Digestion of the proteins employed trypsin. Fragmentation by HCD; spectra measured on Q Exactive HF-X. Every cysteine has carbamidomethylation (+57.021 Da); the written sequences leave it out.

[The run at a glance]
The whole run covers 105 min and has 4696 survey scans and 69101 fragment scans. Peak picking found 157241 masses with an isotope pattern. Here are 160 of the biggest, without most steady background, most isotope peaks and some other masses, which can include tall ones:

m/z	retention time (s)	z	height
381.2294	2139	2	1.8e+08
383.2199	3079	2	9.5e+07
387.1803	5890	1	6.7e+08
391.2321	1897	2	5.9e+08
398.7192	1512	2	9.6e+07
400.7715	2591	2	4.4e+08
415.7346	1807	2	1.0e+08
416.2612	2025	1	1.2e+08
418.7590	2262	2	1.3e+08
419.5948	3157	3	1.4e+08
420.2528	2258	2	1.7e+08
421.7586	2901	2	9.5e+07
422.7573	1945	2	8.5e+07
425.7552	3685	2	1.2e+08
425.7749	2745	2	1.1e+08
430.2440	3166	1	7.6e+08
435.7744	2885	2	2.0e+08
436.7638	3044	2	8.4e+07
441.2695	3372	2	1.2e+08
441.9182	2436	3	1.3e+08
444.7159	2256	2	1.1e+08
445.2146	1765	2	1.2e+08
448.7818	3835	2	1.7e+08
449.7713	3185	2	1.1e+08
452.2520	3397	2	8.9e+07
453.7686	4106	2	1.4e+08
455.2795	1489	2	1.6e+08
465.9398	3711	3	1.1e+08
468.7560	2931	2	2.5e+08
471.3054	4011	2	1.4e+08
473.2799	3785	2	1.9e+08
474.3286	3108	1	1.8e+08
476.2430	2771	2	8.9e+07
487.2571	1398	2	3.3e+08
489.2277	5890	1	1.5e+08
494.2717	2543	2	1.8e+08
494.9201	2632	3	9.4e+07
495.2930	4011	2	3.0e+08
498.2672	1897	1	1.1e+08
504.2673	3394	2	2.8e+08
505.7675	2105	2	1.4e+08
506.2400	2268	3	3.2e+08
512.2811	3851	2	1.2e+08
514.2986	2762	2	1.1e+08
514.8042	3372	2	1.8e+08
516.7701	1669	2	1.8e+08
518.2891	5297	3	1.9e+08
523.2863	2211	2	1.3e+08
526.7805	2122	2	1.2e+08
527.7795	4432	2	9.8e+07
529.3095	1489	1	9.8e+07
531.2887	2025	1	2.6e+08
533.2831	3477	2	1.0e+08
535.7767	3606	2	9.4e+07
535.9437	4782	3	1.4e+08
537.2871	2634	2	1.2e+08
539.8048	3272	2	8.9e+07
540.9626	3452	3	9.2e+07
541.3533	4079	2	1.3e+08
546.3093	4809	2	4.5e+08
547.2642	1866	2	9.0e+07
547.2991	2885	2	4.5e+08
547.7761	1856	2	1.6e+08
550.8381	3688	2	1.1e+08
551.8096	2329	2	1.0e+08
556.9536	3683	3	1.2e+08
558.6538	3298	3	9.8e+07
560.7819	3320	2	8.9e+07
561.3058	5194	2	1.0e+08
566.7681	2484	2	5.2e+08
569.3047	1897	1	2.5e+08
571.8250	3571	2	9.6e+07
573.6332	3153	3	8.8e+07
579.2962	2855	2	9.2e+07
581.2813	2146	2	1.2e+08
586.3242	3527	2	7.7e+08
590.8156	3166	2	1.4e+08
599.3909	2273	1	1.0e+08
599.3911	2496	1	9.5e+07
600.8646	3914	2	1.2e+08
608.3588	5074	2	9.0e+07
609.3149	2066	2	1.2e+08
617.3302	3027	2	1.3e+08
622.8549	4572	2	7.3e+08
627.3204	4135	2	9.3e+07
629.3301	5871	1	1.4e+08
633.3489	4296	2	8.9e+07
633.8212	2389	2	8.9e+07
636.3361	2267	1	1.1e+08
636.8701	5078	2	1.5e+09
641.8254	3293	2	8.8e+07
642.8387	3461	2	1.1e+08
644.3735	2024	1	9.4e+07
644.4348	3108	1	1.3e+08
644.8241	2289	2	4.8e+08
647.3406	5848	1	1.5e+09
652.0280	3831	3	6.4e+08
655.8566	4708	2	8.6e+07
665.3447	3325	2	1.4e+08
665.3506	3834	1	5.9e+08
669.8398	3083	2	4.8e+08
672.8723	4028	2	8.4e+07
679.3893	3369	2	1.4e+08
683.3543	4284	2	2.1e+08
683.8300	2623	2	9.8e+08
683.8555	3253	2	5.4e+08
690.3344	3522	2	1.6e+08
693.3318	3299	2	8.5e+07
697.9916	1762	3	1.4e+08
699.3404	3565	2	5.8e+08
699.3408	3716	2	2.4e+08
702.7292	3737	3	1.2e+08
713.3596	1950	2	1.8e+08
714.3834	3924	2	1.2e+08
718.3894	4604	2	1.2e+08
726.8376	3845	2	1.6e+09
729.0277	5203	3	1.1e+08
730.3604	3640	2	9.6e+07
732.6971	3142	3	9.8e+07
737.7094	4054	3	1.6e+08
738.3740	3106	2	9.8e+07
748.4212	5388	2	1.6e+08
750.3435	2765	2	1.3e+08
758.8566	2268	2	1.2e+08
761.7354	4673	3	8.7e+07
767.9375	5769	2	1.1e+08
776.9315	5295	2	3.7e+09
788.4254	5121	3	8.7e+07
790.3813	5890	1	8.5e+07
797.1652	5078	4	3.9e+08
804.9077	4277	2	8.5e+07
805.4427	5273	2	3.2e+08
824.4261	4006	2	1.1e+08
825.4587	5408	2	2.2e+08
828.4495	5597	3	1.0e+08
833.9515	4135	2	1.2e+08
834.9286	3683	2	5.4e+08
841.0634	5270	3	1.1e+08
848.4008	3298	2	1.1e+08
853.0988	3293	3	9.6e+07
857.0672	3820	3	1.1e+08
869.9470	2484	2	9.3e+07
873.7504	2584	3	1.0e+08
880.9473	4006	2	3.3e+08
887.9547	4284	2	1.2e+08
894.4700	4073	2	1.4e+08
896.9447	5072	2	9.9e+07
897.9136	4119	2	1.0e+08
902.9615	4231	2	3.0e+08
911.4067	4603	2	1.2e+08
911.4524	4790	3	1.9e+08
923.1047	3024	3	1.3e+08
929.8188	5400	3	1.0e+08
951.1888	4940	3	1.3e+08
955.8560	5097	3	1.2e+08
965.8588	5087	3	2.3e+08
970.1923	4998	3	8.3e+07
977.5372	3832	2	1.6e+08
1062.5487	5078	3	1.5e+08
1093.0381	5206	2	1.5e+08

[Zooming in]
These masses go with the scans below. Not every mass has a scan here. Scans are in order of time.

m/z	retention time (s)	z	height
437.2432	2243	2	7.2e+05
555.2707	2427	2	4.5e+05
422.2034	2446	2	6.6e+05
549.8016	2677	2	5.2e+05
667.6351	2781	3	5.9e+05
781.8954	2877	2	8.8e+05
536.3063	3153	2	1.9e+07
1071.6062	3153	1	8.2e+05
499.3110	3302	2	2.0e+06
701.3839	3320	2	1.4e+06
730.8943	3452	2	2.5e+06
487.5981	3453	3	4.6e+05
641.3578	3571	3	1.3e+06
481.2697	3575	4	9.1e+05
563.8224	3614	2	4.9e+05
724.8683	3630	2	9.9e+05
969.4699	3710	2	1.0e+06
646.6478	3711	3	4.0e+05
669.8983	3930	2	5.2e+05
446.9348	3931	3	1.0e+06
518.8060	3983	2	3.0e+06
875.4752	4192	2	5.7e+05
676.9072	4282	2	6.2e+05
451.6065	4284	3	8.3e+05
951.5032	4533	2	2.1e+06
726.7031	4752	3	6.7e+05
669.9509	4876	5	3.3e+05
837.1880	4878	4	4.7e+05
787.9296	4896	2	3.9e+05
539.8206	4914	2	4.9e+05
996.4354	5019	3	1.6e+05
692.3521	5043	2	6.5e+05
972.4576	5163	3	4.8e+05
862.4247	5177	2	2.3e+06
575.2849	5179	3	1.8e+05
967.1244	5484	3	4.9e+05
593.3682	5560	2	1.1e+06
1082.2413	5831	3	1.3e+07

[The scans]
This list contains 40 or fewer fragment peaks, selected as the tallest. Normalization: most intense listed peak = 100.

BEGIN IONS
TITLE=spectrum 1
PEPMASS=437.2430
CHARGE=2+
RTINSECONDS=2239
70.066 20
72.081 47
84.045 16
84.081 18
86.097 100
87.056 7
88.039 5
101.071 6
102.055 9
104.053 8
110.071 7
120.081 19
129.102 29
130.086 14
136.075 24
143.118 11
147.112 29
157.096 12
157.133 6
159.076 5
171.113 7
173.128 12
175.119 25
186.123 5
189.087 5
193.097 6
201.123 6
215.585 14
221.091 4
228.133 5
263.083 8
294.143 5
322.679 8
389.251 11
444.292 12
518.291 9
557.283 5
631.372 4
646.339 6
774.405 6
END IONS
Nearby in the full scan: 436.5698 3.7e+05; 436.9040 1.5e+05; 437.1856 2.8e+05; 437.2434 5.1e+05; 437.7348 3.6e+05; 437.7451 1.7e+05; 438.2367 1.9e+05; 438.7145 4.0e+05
Fragment ions:
175.12 → y1+ +R
444.29 → y4+ +IVG
646.34 → y6+ +SD
774.41 → y8+ +GA
157.10 → b2+ +VG
228.13 → b3+ +A
129.10 → a2+
159.08 → int. AS
72.08 → imm. V
86.10 → imm. L/I
88.04 → imm. D
Ranking: {"VGASDIVGR": "firm"}

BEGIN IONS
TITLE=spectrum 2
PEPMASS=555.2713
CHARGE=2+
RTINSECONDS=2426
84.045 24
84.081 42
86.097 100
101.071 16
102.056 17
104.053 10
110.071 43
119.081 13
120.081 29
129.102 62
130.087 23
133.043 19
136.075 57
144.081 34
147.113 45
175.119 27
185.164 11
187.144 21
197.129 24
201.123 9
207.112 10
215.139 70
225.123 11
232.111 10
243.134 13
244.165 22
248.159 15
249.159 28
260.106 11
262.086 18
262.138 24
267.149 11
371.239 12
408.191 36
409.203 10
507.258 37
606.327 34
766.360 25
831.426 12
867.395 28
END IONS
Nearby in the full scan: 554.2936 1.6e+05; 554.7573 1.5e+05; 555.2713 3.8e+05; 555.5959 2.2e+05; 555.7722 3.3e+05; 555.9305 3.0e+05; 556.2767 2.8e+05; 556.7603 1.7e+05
Fragment ions:
147.11 → y1+ +K
248.16 → y2+ +T
408.19 → y3+ +C
507.26 → y4+ +V
606.33 → y5+ +V
766.36 → y6+ +C
243.13 → b2+ +EL
129.10 → y1-H2O+
130.09 → y1-NH3+
225.12 → b2-H2O+
102.06 → a1+
215.14 → a2+
232.11 → int. CV-CO
260.11 → int. CV
262.09 → int. TC
84.05 → imm. E-H2O
84.08 → imm. K-NH3
86.10 → imm. L/I
133.04 → imm. C(cam)
Ranking: {"ELTCVVCTK": "firm"}

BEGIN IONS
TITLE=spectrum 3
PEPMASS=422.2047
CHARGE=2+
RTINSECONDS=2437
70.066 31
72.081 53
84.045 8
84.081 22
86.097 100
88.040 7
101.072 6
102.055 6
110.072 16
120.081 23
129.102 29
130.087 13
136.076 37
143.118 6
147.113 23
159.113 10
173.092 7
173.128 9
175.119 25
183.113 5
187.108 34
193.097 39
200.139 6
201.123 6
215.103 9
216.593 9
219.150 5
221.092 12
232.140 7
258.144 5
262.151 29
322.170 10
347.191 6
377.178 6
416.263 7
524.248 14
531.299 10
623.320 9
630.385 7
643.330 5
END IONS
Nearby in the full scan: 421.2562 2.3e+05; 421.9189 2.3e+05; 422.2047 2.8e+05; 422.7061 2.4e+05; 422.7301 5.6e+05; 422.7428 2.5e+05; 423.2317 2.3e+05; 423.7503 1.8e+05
Fragment ions:
175.12 → y1+ +R
262.15 → y2+ +S
377.18 → y3+ +D
524.25 → y4+ +F
623.32 → y5+ +V
221.09 → b2+ +GY
193.10 → a2+
72.08 → imm. V
88.04 → imm. D
120.08 → imm. F
136.08 → imm. Y
Ranking: {"GYVFDSR": "good"}

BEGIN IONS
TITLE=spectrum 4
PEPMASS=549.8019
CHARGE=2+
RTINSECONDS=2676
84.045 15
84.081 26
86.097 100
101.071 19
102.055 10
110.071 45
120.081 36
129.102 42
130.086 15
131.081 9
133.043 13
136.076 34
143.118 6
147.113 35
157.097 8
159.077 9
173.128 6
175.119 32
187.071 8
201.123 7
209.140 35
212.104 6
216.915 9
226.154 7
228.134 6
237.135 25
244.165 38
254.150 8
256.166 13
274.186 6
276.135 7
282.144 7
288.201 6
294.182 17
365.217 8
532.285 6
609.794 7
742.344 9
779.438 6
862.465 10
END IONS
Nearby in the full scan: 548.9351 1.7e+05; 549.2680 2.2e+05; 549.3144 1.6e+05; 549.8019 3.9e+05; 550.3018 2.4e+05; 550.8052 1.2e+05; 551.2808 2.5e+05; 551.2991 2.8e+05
Fragment ions:
147.11 → y1+ +K
244.17 → y2+ +P
862.47 → y7+
237.14 → b2+ +HV
742.34 → b6+
129.10 → y1-H2O+
130.09 → y1-NH3+
226.15 → y2-H2O+
209.14 → a2+
228.13 → int. IN
84.08 → imm. K-NH3
86.10 → imm. L/I
110.07 → imm. H
136.08 → imm. Y
Ranking: {"HVINYDLPK": "firm"}

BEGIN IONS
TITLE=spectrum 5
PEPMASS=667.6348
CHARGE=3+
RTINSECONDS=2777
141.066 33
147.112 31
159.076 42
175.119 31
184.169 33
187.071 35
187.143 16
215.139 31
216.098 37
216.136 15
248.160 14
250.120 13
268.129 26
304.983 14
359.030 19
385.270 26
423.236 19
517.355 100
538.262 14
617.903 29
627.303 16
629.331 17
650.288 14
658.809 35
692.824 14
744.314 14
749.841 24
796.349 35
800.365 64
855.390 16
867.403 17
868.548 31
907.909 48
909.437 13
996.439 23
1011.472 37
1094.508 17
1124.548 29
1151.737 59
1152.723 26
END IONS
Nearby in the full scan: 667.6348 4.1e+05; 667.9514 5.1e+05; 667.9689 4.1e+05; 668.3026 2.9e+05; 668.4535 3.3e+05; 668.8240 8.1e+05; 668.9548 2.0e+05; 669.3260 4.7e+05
Fragment ions:
175.12 → y1+ +R
423.24 → y3+ +FT
538.26 → y4+ +D
796.35 → y6+ +EE
1011.47 → y8+ +SK
1124.55 → y9+ +L
627.30 → y10++ +E
692.82 → y11++ +M
749.84 → y12++ +N
800.37 → y13++ +T
907.91 → y15++ +SQ
187.07 → b2+ +GE
650.29 → y5-NH3+
855.39 → y14-H2O++
159.08 → a2+
Ranking: {"GESQTNMELSKEEDFTR": "firm"}

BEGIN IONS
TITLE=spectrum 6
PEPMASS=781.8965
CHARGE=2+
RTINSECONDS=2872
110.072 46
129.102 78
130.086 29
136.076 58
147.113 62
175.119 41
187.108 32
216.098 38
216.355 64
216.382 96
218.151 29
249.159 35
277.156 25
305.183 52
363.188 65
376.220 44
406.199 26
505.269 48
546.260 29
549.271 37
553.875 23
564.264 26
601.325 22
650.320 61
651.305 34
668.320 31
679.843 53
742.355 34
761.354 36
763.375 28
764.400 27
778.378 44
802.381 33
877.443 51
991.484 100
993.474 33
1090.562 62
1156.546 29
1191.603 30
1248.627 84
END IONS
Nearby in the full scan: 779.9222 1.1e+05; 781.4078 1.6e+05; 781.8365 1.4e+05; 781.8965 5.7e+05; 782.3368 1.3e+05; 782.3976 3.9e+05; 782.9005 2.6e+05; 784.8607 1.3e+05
Fragment ions:
147.11 → y1+ +K
363.19 → y3+ +SE
549.27 → y4+ +W
650.32 → y5+ +T
778.38 → y6+ +Q
877.44 → y7+ +V
991.48 → y8+ +N
1090.56 → y9+ +V
1191.60 → y10+ +T
1248.63 → y11+ +G
187.11 → b2+ +VS
129.10 → y1-H2O+
130.09 → y1-NH3+
761.35 → y6-NH3+
679.84 → y12-H2O++
216.10 → int. SQ
Ranking: {"VSQGTVNVQTWSEK": "firm"}

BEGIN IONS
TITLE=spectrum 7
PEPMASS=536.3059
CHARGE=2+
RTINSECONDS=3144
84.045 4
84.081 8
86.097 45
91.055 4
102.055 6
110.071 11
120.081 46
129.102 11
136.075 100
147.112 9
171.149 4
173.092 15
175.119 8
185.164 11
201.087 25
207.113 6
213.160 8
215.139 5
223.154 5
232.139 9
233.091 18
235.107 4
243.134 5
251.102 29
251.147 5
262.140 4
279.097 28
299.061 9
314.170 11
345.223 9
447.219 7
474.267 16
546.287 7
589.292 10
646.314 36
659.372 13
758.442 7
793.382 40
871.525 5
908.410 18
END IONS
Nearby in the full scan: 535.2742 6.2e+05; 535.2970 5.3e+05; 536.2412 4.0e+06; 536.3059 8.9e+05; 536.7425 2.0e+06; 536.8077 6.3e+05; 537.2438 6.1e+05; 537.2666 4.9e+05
Fragment ions:
147.11 → y1+ +K
262.14 → y2+ +D
447.22 → y4+ +NA
546.29 → y5+ +V
659.37 → y6+ +L
758.44 → y7+ +V
871.53 → y8+ +L
201.09 → b2+ +AE
314.17 → b3+ +L
129.10 → y1-H2O+
173.09 → a2+
84.05 → imm. E-H2O
84.08 → imm. K-NH3
86.10 → imm. L/I
102.06 → imm. E
Ranking: {"AELVLVNADK": "firm"}

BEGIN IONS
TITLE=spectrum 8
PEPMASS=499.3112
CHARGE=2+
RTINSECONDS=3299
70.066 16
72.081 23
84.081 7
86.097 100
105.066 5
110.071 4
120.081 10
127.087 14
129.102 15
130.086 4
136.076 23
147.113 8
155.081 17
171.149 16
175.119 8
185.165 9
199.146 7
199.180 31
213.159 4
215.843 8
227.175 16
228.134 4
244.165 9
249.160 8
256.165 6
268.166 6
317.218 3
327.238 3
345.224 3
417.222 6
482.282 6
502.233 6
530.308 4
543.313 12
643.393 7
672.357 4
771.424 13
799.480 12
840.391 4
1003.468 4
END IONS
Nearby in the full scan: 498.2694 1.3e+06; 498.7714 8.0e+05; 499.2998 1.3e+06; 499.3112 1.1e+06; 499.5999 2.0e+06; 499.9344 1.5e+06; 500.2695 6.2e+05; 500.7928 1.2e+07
Fragment ions:
175.12 → y1+ +R
417.22 → y4+ +GAN
530.31 → y5+ +L
643.39 → y6+ +L
799.48 → y8+ +GV
199.15 → b2+ +VV
256.17 → b3+ +G
171.15 → a2+
185.17 → int. VL-CO
199.18 → int. LL-CO
213.16 → int. VL
227.18 → int. LL
72.08 → imm. V
86.10 → imm. L/I
Ranking: {"VVGVLLGANR": "firm"}

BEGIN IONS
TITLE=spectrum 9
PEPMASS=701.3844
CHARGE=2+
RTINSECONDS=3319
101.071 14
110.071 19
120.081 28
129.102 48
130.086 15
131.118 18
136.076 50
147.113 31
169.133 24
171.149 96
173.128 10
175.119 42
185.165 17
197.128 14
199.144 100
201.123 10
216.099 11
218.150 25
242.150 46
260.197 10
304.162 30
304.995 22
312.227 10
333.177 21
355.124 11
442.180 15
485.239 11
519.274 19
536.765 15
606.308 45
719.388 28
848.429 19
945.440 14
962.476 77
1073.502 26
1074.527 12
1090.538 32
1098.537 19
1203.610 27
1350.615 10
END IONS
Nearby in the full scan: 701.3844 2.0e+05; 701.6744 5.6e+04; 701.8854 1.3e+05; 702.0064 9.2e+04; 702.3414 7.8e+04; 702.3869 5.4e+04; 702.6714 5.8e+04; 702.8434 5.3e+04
Fragment ions:
147.11 → y1+ +K
218.15 → y2+ +A
333.18 → y3+ +D
519.27 → y5+ +SV
606.31 → y6+ +S
719.39 → y7+ +L
848.43 → y8+ +E
962.48 → y9+ +N
1090.54 → y10+ +Q
1203.61 → y11+ +L
199.14 → b2+ +VV
312.23 → b3+ +L
129.10 → y1-H2O+
130.09 → y1-NH3+
201.12 → y2-NH3+
945.44 → y9-NH3+
1073.50 → y10-NH3+
536.77 → y10-H2O++
171.15 → a2+
242.15 → int. LQ
101.07 → imm. Q
Ranking: {"VVLQNELSSVDAK": "firm"}

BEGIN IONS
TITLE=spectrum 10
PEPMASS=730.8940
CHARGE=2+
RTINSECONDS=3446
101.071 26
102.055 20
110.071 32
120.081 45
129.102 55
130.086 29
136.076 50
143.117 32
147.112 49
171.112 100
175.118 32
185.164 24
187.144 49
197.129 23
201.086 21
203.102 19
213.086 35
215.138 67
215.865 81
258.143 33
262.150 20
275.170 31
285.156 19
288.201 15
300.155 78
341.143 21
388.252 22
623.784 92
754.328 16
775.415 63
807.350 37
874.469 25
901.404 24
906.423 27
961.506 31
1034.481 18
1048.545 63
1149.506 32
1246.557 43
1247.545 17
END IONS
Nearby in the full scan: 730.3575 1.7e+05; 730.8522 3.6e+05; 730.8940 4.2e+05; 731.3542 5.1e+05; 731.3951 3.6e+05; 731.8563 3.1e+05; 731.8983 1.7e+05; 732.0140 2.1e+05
Fragment ions:
147.11 → y1+ +K
275.17 → y2+ +Q
388.25 → y3+ +I
775.42 → y7+
874.47 → y8+ +V
961.51 → y9+ +S
1048.55 → y10+ +S
171.11 → b2+ +VA
300.16 → b3+ +E
129.10 → y1-H2O+
130.09 → y1-NH3+
258.14 → y2-NH3+
143.12 → a2+
285.16 → int. VGQ
101.07 → imm. Q
102.06 → imm. E
Ranking: {"VAEISSVGQAMIQK": "firm"}

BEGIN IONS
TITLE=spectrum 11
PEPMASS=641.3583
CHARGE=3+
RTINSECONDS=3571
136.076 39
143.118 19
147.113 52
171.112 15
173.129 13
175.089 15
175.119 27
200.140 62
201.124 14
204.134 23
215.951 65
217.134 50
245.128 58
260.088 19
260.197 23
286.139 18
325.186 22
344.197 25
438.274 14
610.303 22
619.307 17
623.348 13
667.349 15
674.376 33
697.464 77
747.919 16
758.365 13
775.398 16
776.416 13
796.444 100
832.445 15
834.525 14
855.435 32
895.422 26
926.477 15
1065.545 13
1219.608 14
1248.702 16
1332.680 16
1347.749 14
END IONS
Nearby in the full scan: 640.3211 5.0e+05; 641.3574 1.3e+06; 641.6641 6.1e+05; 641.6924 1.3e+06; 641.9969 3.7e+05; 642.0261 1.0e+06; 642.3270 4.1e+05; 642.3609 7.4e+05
Fragment ions:
147.11 → y1+ +K
260.20 → y2+ +I
697.46 → y6+
834.53 → y7+ +H
1248.70 → y11+
1347.75 → y12+ +V
747.92 → y13++ +F
796.44 → y14++ +P
674.38 → b6+
775.40 → b14++
175.09 → a2+
286.14 → int. EGV
325.19 → int. PQV
344.20 → int. PFV
438.27 → int. PQVI
Ranking: {"MAKPFVEEGVHPQVIIK": "firm"}

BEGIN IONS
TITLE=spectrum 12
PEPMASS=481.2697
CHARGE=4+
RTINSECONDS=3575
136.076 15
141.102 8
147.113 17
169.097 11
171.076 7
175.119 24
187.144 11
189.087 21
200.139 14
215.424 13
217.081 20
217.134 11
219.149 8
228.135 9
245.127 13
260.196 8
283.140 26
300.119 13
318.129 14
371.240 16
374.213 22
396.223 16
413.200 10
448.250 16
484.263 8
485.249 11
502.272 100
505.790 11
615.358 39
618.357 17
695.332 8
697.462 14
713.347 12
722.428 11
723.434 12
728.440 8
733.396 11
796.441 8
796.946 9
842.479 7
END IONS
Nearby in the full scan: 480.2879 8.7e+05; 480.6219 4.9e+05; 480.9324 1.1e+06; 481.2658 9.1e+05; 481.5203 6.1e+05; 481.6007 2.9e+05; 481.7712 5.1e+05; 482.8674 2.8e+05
Same neutral mass as scan 11, in a different charge state and at about the same time. Recurring here: that scan's y1+, y2+, y6+ and y14++.
Fragment ions:
147.11 → y1+ +K
260.20 → y2+ +I
187.14 → y3++ +I
697.46 → y6+ +PQV
796.44 → y14++
796.95 → y14++ M+1
Ranking: {"MAKPFVEEGVHPQVIIK": "good"}

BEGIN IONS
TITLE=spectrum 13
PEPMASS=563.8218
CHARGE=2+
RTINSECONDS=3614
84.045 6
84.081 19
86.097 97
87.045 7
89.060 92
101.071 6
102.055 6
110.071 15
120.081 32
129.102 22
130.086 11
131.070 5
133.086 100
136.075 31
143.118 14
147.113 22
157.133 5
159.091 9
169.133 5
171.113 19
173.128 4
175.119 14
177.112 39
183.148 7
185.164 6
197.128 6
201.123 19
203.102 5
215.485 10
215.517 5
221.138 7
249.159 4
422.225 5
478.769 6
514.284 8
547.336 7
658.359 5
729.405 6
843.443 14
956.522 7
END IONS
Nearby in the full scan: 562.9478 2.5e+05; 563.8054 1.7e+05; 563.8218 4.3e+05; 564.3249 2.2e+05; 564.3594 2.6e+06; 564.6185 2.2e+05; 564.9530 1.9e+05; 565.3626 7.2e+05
Fragment ions:
147.11 → y1+ +K
658.36 → y5+
729.41 → y6+ +A
843.44 → y7+ +N
422.23 → y7++
956.52 → y8+ +I
478.77 → y8++
514.28 → y9++ +A
171.11 → b2+ +VA
129.10 → y1-H2O+
130.09 → y1-NH3+
143.12 → a2+
84.08 → imm. K-NH3
86.10 → imm. L/I
110.07 → imm. H
120.08 → imm. F
Ranking: {"VAINAHNFLK": "firm"}

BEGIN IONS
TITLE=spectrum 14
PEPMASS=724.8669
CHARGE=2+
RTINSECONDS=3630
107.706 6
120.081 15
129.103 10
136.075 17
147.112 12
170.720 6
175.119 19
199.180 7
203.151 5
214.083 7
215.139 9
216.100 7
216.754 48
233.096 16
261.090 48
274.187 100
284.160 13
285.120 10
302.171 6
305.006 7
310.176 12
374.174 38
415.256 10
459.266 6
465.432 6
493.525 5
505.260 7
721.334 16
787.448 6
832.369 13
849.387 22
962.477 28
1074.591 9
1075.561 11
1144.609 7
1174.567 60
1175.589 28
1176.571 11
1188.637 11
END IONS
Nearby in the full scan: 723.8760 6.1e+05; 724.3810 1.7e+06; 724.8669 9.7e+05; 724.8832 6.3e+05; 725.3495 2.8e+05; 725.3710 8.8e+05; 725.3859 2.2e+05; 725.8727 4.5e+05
Fragment ions:
147.11 → y1+ +K
505.26 → y4+ +TQE
721.33 → y6+ +SE
849.39 → y7+ +Q
962.48 → y8+ +L
1075.56 → y9+ +L
1188.64 → y10+ +L
261.09 → b2+ +ME
374.17 → b3+ +L
129.10 → y1-H2O+
832.37 → y7-NH3+
233.10 → a2+
Ranking: {"MELLLQSETQEK": "firm"}

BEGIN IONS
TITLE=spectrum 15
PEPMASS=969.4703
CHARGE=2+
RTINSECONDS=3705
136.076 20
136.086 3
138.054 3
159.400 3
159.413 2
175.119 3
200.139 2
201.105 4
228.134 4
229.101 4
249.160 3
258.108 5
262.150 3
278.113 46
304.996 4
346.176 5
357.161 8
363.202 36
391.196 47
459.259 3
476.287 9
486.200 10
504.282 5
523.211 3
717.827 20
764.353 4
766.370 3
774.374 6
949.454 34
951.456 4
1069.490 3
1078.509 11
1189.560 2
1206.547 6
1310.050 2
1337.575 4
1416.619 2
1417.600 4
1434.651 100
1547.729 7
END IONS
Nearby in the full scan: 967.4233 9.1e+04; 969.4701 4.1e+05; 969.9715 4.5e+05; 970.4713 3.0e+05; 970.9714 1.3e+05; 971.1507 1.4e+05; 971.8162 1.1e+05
Fragment ions:
175.12 → y1+ +R
262.15 → y2+ +S
949.45 → y9+
1078.51 → y10+ +E
1206.55 → y11+ +Q
1337.58 → y12+ +M
1434.65 → y13+ +P
717.83 → y13++
774.37 → y14++ +I
278.11 → b3+ +GGY
391.20 → b4+ +I
504.28 → b5+ +I
1547.73 → b15+
1416.62 → y13-H2O+
1417.60 → y13-NH3+
1069.49 → b10-NH3+
363.20 → a4+
476.29 → a5+
201.11 → int. PM-CO
229.10 → int. PM
258.11 → int. QE
486.20 → int. PMQE
136.08 → imm. Y
Ranking: {"GGYIIPMQEPSTTTAESR": "firm"}

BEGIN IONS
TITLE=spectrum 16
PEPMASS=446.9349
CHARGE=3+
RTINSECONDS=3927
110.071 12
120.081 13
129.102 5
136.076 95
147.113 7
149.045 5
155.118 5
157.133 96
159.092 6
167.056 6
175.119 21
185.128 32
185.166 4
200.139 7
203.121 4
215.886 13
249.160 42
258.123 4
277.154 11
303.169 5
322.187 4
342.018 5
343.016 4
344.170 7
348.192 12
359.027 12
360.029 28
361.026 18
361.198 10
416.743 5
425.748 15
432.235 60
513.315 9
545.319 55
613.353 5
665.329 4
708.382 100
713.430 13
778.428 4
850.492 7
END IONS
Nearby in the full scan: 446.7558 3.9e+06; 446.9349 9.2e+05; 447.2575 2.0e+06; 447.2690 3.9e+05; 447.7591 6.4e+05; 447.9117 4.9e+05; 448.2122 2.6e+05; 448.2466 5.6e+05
Fragment ions:
175.12 → y1+ +R
513.32 → y4+ +PQI
713.43 → y6+ +SL
850.49 → y7+ +H
425.75 → y7++
613.35 → y10++ +YVI
277.15 → b2+ +LY
416.74 → y7-H2O++
249.16 → a2+
110.07 → imm. H
136.08 → imm. Y
Ranking: {"LYVIHSLPQIR": "firm"}

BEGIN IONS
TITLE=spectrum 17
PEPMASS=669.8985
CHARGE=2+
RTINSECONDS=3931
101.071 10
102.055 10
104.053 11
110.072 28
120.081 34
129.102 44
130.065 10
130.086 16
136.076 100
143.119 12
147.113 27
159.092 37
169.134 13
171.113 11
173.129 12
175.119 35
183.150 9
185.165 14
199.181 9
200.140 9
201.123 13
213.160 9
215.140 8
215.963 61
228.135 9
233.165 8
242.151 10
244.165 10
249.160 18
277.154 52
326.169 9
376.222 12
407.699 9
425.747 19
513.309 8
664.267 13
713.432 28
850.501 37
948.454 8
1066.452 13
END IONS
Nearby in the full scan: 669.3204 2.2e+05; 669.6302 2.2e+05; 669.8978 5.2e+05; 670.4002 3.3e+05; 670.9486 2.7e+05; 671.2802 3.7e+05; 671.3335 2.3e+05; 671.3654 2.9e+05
The same neutral mass as scan 16, at another charge and at about the same time. The peaks in common include scan 16's b2+, y1+, y4+, y6+, y7+ and y7++.
Fragment ions:
175.12 → y1+ +R
513.31 → y4+ +PQI
713.43 → y6+ +SL
850.50 → y7+ +H
425.75 → y7++
277.15 → b2+ +LY
376.22 → b3+ +V
249.16 → a2+
173.13 → int. SL-CO
185.17 → int. VI-CO
201.12 → int. SL
213.16 → int. VI
242.15 → int. QI
101.07 → imm. Q
110.07 → imm. H
136.08 → imm. Y
Ranking: {"LYVIHSLPQIR": "firm"}

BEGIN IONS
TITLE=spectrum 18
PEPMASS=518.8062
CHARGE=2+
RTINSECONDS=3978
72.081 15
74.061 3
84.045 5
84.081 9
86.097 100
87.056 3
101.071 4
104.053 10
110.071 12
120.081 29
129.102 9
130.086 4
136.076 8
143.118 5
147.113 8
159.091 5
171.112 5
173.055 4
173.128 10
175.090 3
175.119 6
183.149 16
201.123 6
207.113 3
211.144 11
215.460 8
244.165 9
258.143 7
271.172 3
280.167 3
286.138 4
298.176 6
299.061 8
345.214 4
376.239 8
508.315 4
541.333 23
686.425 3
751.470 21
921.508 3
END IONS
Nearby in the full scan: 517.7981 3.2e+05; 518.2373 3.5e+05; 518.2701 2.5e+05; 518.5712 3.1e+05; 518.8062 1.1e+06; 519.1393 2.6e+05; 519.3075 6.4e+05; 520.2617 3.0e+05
Fragment ions:
147.11 → y1+ +K
244.17 → y2+ +P
345.21 → y3+ +T
541.33 → y5+ +PV
271.17 → y5++
751.47 → y7+ +PL
376.24 → y7++
173.06 → b2+ +N(deam)G
286.14 → b3+ +I
129.10 → y1-H2O+
130.09 → y1-NH3+
258.14 → a3+
143.12 → int. GI-CO
171.11 → int. GI
173.13 → int. VT-CO
183.15 → int. IP-CO
201.12 → int. VT
211.14 → int. IP
280.17 → int. PVT-H2O
298.18 → int. PVT
508.32 → int. PLPVT
72.08 → imm. V
74.06 → imm. T
84.08 → imm. K-NH3
86.10 → imm. L/I
Ranking: {"N(deam)GIPLPVTPK": "firm"}

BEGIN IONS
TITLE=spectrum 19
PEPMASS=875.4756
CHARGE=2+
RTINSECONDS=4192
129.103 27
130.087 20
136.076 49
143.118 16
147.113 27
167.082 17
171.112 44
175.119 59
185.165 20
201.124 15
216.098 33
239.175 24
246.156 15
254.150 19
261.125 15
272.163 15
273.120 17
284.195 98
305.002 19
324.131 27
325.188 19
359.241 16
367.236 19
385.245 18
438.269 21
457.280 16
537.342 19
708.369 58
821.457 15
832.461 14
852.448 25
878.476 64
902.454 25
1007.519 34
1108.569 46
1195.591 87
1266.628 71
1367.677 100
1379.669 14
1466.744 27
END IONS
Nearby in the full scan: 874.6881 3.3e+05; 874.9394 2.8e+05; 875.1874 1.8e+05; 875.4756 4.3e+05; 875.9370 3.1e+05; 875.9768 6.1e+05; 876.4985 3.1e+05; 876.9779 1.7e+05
Fragment ions: nothing assigned
Ranking: no confident match

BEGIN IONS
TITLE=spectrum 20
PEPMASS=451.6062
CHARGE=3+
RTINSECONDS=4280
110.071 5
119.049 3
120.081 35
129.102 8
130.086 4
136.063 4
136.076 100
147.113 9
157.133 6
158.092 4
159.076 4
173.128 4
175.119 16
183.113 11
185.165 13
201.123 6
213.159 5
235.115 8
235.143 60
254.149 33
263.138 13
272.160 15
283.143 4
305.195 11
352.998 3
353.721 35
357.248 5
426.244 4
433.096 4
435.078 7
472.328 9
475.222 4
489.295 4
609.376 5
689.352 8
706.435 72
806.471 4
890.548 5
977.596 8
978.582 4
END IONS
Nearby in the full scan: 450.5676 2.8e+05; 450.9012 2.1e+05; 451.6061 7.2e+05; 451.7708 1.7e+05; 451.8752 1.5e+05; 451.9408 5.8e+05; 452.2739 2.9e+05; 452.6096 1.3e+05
Fragment ions:
175.12 → y1+ +R
472.33 → y4+ +ALL
609.38 → y5+ +H
305.20 → y5++
706.44 → y6+ +P
353.72 → y6++
890.55 → y8+ +AI
977.60 → y9+ +S
489.30 → y9++
263.14 → b2+ +YV
158.09 → y1-NH3+
235.14 → a2+
159.08 → int. SA
173.13 → int. IS-CO
183.11 → int. IS-H2O
185.17 → int. VI-CO
201.12 → int. IS
213.16 → int. VI
254.15 → int. ISA-H2O
272.16 → int. ISA
110.07 → imm. H
136.08 → imm. Y
Ranking: {"YVISAIPHALLR": "firm"}

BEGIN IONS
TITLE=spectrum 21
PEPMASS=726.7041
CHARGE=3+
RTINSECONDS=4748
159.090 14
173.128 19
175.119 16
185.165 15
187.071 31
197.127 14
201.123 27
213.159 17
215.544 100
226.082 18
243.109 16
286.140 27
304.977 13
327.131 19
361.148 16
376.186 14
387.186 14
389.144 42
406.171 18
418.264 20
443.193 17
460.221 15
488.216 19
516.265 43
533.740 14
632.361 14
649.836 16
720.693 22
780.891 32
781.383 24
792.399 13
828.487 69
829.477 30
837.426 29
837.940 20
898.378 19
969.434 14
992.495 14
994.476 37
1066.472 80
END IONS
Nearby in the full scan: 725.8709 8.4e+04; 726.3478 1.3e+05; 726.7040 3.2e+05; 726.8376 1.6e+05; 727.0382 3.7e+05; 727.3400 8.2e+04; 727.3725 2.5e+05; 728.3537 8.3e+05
Fragment ions:
418.26 → y4+
632.36 → y6+ +VD
828.49 → y8+ +PV
649.84 → y12++
780.89 → y14++ +FD
837.43 → y15++ +L
243.11 → b2+ +QN
406.17 → b3+ +Y
201.12 → y4-NH3++
516.27 → y5-NH3+
226.08 → b2-NH3+
389.14 → b3-NH3+
488.22 → b4-NH3+
720.69 → precursor-H2O+++
286.14 → int. VDA
376.19 → int. LFD
387.19 → int. DASI
Ranking: {"QNYVLFDMTTHPVVDASIK": "good"}

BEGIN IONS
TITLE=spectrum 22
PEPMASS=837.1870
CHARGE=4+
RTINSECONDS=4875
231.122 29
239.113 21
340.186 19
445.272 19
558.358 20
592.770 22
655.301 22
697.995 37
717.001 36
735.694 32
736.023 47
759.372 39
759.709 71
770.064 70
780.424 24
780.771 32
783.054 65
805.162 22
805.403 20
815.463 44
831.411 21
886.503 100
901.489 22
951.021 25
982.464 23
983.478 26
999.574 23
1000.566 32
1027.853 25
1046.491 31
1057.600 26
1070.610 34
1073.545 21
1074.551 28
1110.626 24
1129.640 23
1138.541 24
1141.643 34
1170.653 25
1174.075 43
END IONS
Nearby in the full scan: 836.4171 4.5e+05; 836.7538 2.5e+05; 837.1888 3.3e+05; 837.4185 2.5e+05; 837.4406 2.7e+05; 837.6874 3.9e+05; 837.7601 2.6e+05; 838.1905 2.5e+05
Fragment ions:
445.27 → y4+
558.36 → y5+ +L
815.46 → y7+ +QE
886.50 → y8+ +A
999.57 → y9+ +I
1070.61 → y10+ +A
1141.64 → y11+ +A
805.16 → y29++++
982.46 → b17++
655.30 → b17+++
1046.49 → b18++ +Q
698.00 → b18+++
735.69 → b19+++ +I
1138.54 → b20++ +A
759.37 → b20+++
1174.08 → b21++ +A
783.05 → b21+++
736.02 → b19+++ M+1
759.71 → b20+++ M+1
Ranking: {"KHEAFESDLAAHQDRVEQIAAIAQELNALK": "good"}

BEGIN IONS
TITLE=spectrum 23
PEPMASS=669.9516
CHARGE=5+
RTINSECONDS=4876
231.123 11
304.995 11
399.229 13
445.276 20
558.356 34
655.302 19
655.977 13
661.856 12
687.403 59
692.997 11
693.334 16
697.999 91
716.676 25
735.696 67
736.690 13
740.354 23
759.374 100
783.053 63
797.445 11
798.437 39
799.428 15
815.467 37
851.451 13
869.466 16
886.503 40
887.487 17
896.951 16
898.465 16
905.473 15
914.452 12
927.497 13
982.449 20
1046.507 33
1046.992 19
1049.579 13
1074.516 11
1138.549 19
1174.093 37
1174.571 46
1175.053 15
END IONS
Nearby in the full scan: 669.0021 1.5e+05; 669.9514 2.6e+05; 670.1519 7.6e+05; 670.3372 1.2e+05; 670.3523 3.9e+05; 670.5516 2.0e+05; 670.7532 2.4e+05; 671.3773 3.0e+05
Same neutral mass as scan 22, at another charge and at about the same time. Shared peaks include scan 22's b20++, b20+++, b21++, b21+++, y4+, y5+, y7+ and y8+.
Fragment ions:
445.28 → y4+
558.36 → y5+ +L
687.40 → y6+ +E
815.47 → y7+ +Q
886.50 → y8+ +A
982.45 → b17++
655.30 → b17+++
1046.51 → b18++ +Q
698.00 → b18+++
735.70 → b19+++ +I
1138.55 → b20++ +A
759.37 → b20+++
1174.09 → b21++ +A
783.05 → b21+++
797.45 → y7-H2O+
798.44 → y7-NH3+
399.23 → y7-H2O++
869.47 → y8-NH3+
Ranking: {"KHEAFESDLAAHQDRVEQIAAIAQELNALK": "good"}

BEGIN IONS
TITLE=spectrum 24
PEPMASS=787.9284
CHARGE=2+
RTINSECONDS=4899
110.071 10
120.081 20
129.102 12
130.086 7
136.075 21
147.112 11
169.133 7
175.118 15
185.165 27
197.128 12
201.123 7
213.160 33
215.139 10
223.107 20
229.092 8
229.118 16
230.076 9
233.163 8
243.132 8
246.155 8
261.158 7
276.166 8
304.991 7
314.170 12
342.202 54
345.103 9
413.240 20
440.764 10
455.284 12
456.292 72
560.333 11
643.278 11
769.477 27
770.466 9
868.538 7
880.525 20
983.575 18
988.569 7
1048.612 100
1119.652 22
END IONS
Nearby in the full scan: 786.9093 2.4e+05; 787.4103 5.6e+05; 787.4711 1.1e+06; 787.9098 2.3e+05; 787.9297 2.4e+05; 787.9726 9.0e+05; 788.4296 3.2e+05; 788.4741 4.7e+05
Fragment ions:
147.11 → y1+ +K
769.48 → y7+
868.54 → y8+ +V
983.58 → y9+ +D
129.10 → y1-H2O+
130.09 → y1-NH3+
223.11 → a2+
136.08 → imm. Y
Ranking: {"SYNNLDVPVIEALK": "good"}

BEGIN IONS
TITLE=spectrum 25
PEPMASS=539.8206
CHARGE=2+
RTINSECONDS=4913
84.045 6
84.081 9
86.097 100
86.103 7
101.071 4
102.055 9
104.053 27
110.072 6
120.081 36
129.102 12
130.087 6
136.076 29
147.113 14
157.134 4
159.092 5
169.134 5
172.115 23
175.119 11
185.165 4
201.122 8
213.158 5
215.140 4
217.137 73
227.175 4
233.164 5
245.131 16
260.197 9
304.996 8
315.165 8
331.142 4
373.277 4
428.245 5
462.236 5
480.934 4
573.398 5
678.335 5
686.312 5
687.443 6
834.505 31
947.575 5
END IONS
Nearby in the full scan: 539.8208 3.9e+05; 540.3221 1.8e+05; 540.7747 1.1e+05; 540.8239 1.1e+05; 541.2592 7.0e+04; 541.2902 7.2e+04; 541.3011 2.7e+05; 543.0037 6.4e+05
Fragment ions:
147.11 → y1+ +K
260.20 → y2+ +I
373.28 → y3+ +I
573.40 → y5+ +SL
687.44 → y6+ +N
834.51 → y7+ +F
245.13 → b2+ +ML
129.10 → y1-H2O+
130.09 → y1-NH3+
217.14 → a2+
201.12 → int. SL
227.18 → int. LI
315.17 → int. NSL
462.24 → int. LFNS
84.08 → imm. K-NH3
86.10 → imm. L/I
104.05 → imm. M
120.08 → imm. F
Ranking: {"MLFNSLIIK": "firm"}

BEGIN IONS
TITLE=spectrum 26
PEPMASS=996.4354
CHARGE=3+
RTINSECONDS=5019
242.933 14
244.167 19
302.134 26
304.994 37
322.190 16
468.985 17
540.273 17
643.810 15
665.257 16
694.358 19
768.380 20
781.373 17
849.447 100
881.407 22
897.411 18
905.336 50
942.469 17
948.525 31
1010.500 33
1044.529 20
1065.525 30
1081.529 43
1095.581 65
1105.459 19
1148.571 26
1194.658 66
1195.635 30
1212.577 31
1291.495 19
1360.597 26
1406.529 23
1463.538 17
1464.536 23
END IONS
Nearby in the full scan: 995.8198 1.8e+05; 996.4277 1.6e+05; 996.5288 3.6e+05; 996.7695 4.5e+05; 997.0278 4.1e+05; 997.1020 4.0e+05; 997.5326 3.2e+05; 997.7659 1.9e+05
Fragment ions:
322.19 → y2+ +FR
768.38 → y6+
897.41 → y7+ +E
1010.50 → y8+ +L
1081.53 → y9+ +A
1212.58 → y10+ +M
905.34 → b8+
1105.46 → b10+ +SI
1291.50 → b12+ +GE
1406.53 → b13+ +D
Ranking: {"FCGSHCGVSIGEDGPSQMALEDLSMFR": "good"}

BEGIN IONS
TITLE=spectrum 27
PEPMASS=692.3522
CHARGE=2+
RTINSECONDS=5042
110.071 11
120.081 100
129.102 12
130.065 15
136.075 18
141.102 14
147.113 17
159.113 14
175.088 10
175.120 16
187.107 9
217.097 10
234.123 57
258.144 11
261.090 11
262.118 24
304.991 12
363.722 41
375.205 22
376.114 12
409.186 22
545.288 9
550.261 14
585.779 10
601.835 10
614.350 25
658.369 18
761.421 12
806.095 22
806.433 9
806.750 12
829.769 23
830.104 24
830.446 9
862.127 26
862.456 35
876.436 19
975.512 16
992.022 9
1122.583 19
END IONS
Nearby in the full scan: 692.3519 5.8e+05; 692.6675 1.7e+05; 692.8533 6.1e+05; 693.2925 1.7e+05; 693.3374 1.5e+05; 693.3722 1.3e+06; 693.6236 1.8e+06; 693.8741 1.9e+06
Fragment ions:
147.11 → y1+ +K
614.35 → y5+
761.42 → y6+ +F
975.51 → y8+ +VD
1122.58 → y9+ +F
262.12 → b2+ +NF
409.19 → b3+ +F
129.10 → y1-H2O+
258.14 → y2-NH3+
234.12 → a2+
120.08 → imm. F
Ranking: {"NFFVDFPEIQK": "firm"}

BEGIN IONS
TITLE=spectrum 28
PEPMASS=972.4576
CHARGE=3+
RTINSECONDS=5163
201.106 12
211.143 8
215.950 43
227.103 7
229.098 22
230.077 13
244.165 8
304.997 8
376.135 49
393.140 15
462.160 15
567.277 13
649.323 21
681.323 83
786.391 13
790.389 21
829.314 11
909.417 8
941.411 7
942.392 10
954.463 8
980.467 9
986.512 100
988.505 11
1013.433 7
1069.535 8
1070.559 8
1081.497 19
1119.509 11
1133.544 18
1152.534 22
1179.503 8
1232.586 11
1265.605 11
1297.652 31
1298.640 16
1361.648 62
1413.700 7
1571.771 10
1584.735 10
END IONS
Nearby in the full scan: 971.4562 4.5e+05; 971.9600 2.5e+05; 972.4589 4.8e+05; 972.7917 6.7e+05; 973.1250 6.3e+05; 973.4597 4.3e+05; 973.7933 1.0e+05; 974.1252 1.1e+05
Fragment ions:
790.39 → y7+
986.51 → y9+ +PV
1133.54 → y10+ +M(ox)
567.28 → y10++
1361.65 → y12+ +PM
681.32 → y12++
1571.77 → y14+ +PI
786.39 → y14++
230.08 → b2+ +ND
393.14 → b3+ +Y
829.31 → b6+ +SYW
942.39 → b7+ +L
1013.43 → b8+ +A
649.32 → y12-CH4SO++
462.16 → b4-H2O+
201.11 → int. PM-CO
211.14 → int. PI
227.10 → int. EP
229.10 → int. PM
376.14 → int. PMM(ox)
Ranking: {"NDYSYWLATTEPIPMM(ox)PVSEQAVQ(deam)K": "tentative", "NDYSYWLATTEPIPMM(ox)PVSEQ(deam)AVQK": "speculative"}

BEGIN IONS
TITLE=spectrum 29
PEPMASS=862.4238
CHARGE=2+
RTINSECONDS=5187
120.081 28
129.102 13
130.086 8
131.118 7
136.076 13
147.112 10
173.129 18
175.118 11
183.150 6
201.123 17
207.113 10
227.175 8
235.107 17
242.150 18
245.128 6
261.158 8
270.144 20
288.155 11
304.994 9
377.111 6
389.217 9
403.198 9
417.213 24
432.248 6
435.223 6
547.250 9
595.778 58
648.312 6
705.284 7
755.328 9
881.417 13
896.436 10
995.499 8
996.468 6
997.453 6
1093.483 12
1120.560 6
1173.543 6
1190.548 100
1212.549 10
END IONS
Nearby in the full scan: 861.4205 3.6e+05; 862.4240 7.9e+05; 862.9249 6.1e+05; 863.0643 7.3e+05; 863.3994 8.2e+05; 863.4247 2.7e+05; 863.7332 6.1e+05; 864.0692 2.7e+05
Fragment ions:
175.12 → y1+ +R
881.42 → y7+
547.25 → y9++ +PD
1190.55 → y10+ +P
595.78 → y10++
201.12 → b2+ +SI
288.16 → b3+ +S
435.22 → b4+ +F
270.14 → b3-H2O+
417.21 → b4-H2O+
173.13 → a2+
207.11 → int. SF-CO
235.11 → int. SF
120.08 → imm. F
Ranking: {"SISFVPPDGEFELMR": "firm"}

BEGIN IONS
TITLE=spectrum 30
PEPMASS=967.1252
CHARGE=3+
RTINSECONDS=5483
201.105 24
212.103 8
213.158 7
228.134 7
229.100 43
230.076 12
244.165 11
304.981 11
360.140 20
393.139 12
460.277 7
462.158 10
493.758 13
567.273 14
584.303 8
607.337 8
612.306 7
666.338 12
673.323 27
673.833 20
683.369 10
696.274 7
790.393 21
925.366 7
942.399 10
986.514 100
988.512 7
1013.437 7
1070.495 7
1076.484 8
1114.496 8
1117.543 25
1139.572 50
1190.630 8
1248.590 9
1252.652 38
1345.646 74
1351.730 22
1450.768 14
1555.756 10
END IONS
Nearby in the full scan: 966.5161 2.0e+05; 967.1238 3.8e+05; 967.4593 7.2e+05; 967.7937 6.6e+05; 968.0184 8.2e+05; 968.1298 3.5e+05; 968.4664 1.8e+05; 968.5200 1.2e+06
Fragment ions:
790.39 → y7+
986.51 → y9+ +PV
493.76 → y9++
1117.54 → y10+ +M
1248.59 → y11+ +M
1345.65 → y12+ +P
673.32 → y12++
1555.76 → y14+ +PI
230.08 → b2+ +ND
393.14 → b3+ +Y
942.40 → b7+
1013.44 → b8+ +A
1114.50 → b9+ +T
462.16 → b4-H2O+
925.37 → b7-NH3+
201.11 → int. PM-CO
229.10 → int. PM
360.14 → int. PMM
Ranking: {"NDYSYWLATTEPIPMMPVSEQAVQ(deam)K": "tentative", "NDYSYWLATTEPIPMMPVSEQ(deam)AVQK": "speculative"}

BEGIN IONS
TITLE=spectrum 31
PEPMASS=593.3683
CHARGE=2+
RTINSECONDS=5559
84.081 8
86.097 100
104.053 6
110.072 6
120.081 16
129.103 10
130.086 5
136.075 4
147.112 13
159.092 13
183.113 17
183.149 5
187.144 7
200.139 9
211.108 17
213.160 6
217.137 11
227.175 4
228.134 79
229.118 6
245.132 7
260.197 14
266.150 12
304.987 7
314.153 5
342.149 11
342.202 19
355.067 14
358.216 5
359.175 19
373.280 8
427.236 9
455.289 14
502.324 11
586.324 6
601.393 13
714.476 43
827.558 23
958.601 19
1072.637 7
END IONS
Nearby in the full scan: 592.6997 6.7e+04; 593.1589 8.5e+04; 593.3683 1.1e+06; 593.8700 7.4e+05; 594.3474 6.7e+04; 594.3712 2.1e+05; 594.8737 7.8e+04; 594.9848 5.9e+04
Fragment ions:
147.11 → y1+ +K
260.20 → y2+ +L
373.28 → y3+ +I
502.32 → y4+ +E
601.39 → y5+ +V
714.48 → y6+ +L
827.56 → y7+ +I
958.60 → y8+ +M
1072.64 → y9+ +N
228.13 → b2+ +LN
359.18 → b3+ +M
129.10 → y1-H2O+
130.09 → y1-NH3+
211.11 → b2-NH3+
342.15 → b3-NH3+
200.14 → a2+
213.16 → int. LV
217.14 → int. MI-CO
227.18 → int. IL
229.12 → int. VE
245.13 → int. MI
342.20 → int. LVE
358.22 → int. MIL
455.29 → int. ILVE
84.08 → imm. K-NH3
86.10 → imm. L/I
104.05 → imm. M
Ranking: {"LNMILVEILK": "firm"}

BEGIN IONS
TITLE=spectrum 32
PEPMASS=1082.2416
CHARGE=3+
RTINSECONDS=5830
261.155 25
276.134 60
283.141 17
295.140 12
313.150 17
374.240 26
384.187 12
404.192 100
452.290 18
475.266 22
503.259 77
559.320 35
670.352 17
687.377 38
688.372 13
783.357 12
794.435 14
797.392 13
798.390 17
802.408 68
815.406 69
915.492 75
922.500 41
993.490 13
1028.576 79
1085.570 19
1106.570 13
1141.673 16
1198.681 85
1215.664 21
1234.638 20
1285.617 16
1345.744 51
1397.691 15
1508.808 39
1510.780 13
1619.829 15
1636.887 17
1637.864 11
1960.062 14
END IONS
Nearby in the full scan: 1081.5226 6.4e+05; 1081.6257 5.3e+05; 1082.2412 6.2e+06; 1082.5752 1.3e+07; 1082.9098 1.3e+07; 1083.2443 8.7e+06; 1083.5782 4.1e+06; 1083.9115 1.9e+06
Fragment ions:
261.16 → y2+ +NK
374.24 → y3+ +L
559.32 → y5+ +GQ
687.38 → y6+ +Q
802.41 → y7+ +D
915.49 → y8+ +L
1028.58 → y9+ +L
1141.67 → y10+ +I
1198.68 → y11+ +G
1345.74 → y12+ +F
1508.81 → y13+ +Y
1636.89 → y14+ +Q
1960.06 → y17+ +PLL
1215.66 → y22++
276.13 → b2+ +FQ
404.19 → b3+ +Q
503.26 → b4+ +V
815.41 → b7+ +PSQ
1285.62 → b12+
670.35 → y6-NH3+
1619.83 → y14-NH3+
797.39 → b7-H2O+
798.39 → b7-NH3+
475.27 → a4+
283.14 → int. QPG
295.14 → int. PSQ-H2O
313.15 → int. PSQ
384.19 → int. PGQT
452.29 → int. PLLQ
Ranking: {"FQQVPSQPGQTSPLLQYFGILLDQGQLNK": "firm"}

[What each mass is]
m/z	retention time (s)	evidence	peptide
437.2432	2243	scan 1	VGASDIVGR
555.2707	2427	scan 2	ELTCVVCTK
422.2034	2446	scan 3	GYVFDSR
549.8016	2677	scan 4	HVINYDLPK
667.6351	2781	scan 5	GESQTNMELSKEEDFTR
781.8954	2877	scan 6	VSQGTVNVQTWSEK
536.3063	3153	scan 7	AELVLVNADK
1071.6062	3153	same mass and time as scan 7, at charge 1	AELVLVNADK
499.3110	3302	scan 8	VVGVLLGANR
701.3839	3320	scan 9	VVLQNELSSVDAK
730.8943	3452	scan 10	VAEISSVGQAMIQK
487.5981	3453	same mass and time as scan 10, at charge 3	VAEISSVGQAMIQK
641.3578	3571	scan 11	MAKPFVEEGVHPQVIIK
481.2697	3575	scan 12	MAKPFVEEGVHPQVIIK
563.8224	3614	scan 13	VAINAHNFLK
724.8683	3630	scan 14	MELLLQSETQEK
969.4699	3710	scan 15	GGYIIPMQEPSTTTAESR
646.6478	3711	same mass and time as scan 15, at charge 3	GGYIIPMQEPSTTTAESR
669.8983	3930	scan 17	LYVIHSLPQIR
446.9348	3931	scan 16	LYVIHSLPQIR
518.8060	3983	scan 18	N(deam)GIPLPVTPK
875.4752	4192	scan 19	unknown
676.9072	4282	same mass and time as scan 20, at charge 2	YVISAIPHALLR
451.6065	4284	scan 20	YVISAIPHALLR
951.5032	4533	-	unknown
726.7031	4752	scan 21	QNYVLFDMTTHPVVDASIK
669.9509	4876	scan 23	KHEAFESDLAAHQDRVEQIAAIAQELNALK
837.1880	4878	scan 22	KHEAFESDLAAHQDRVEQIAAIAQELNALK
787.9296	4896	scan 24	SYNNLDVPVIEALK
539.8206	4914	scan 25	MLFNSLIIK
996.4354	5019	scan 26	FCGSHCGVSIGEDGPSQMALEDLSMFR
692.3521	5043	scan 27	NFFVDFPEIQK
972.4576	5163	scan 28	NDYSYWLATTEPIPMM(ox)PVSEQAVQ(deam)K (site uncertain)
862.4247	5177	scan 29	SISFVPPDGEFELMR
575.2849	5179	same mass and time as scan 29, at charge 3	SISFVPPDGEFELMR
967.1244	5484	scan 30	NDYSYWLATTEPIPMMPVSEQAVQ(deam)K (site uncertain)
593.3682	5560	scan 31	LNMILVEILK
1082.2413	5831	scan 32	FQQVPSQPGQTSPLLQYFGILLDQGQLNK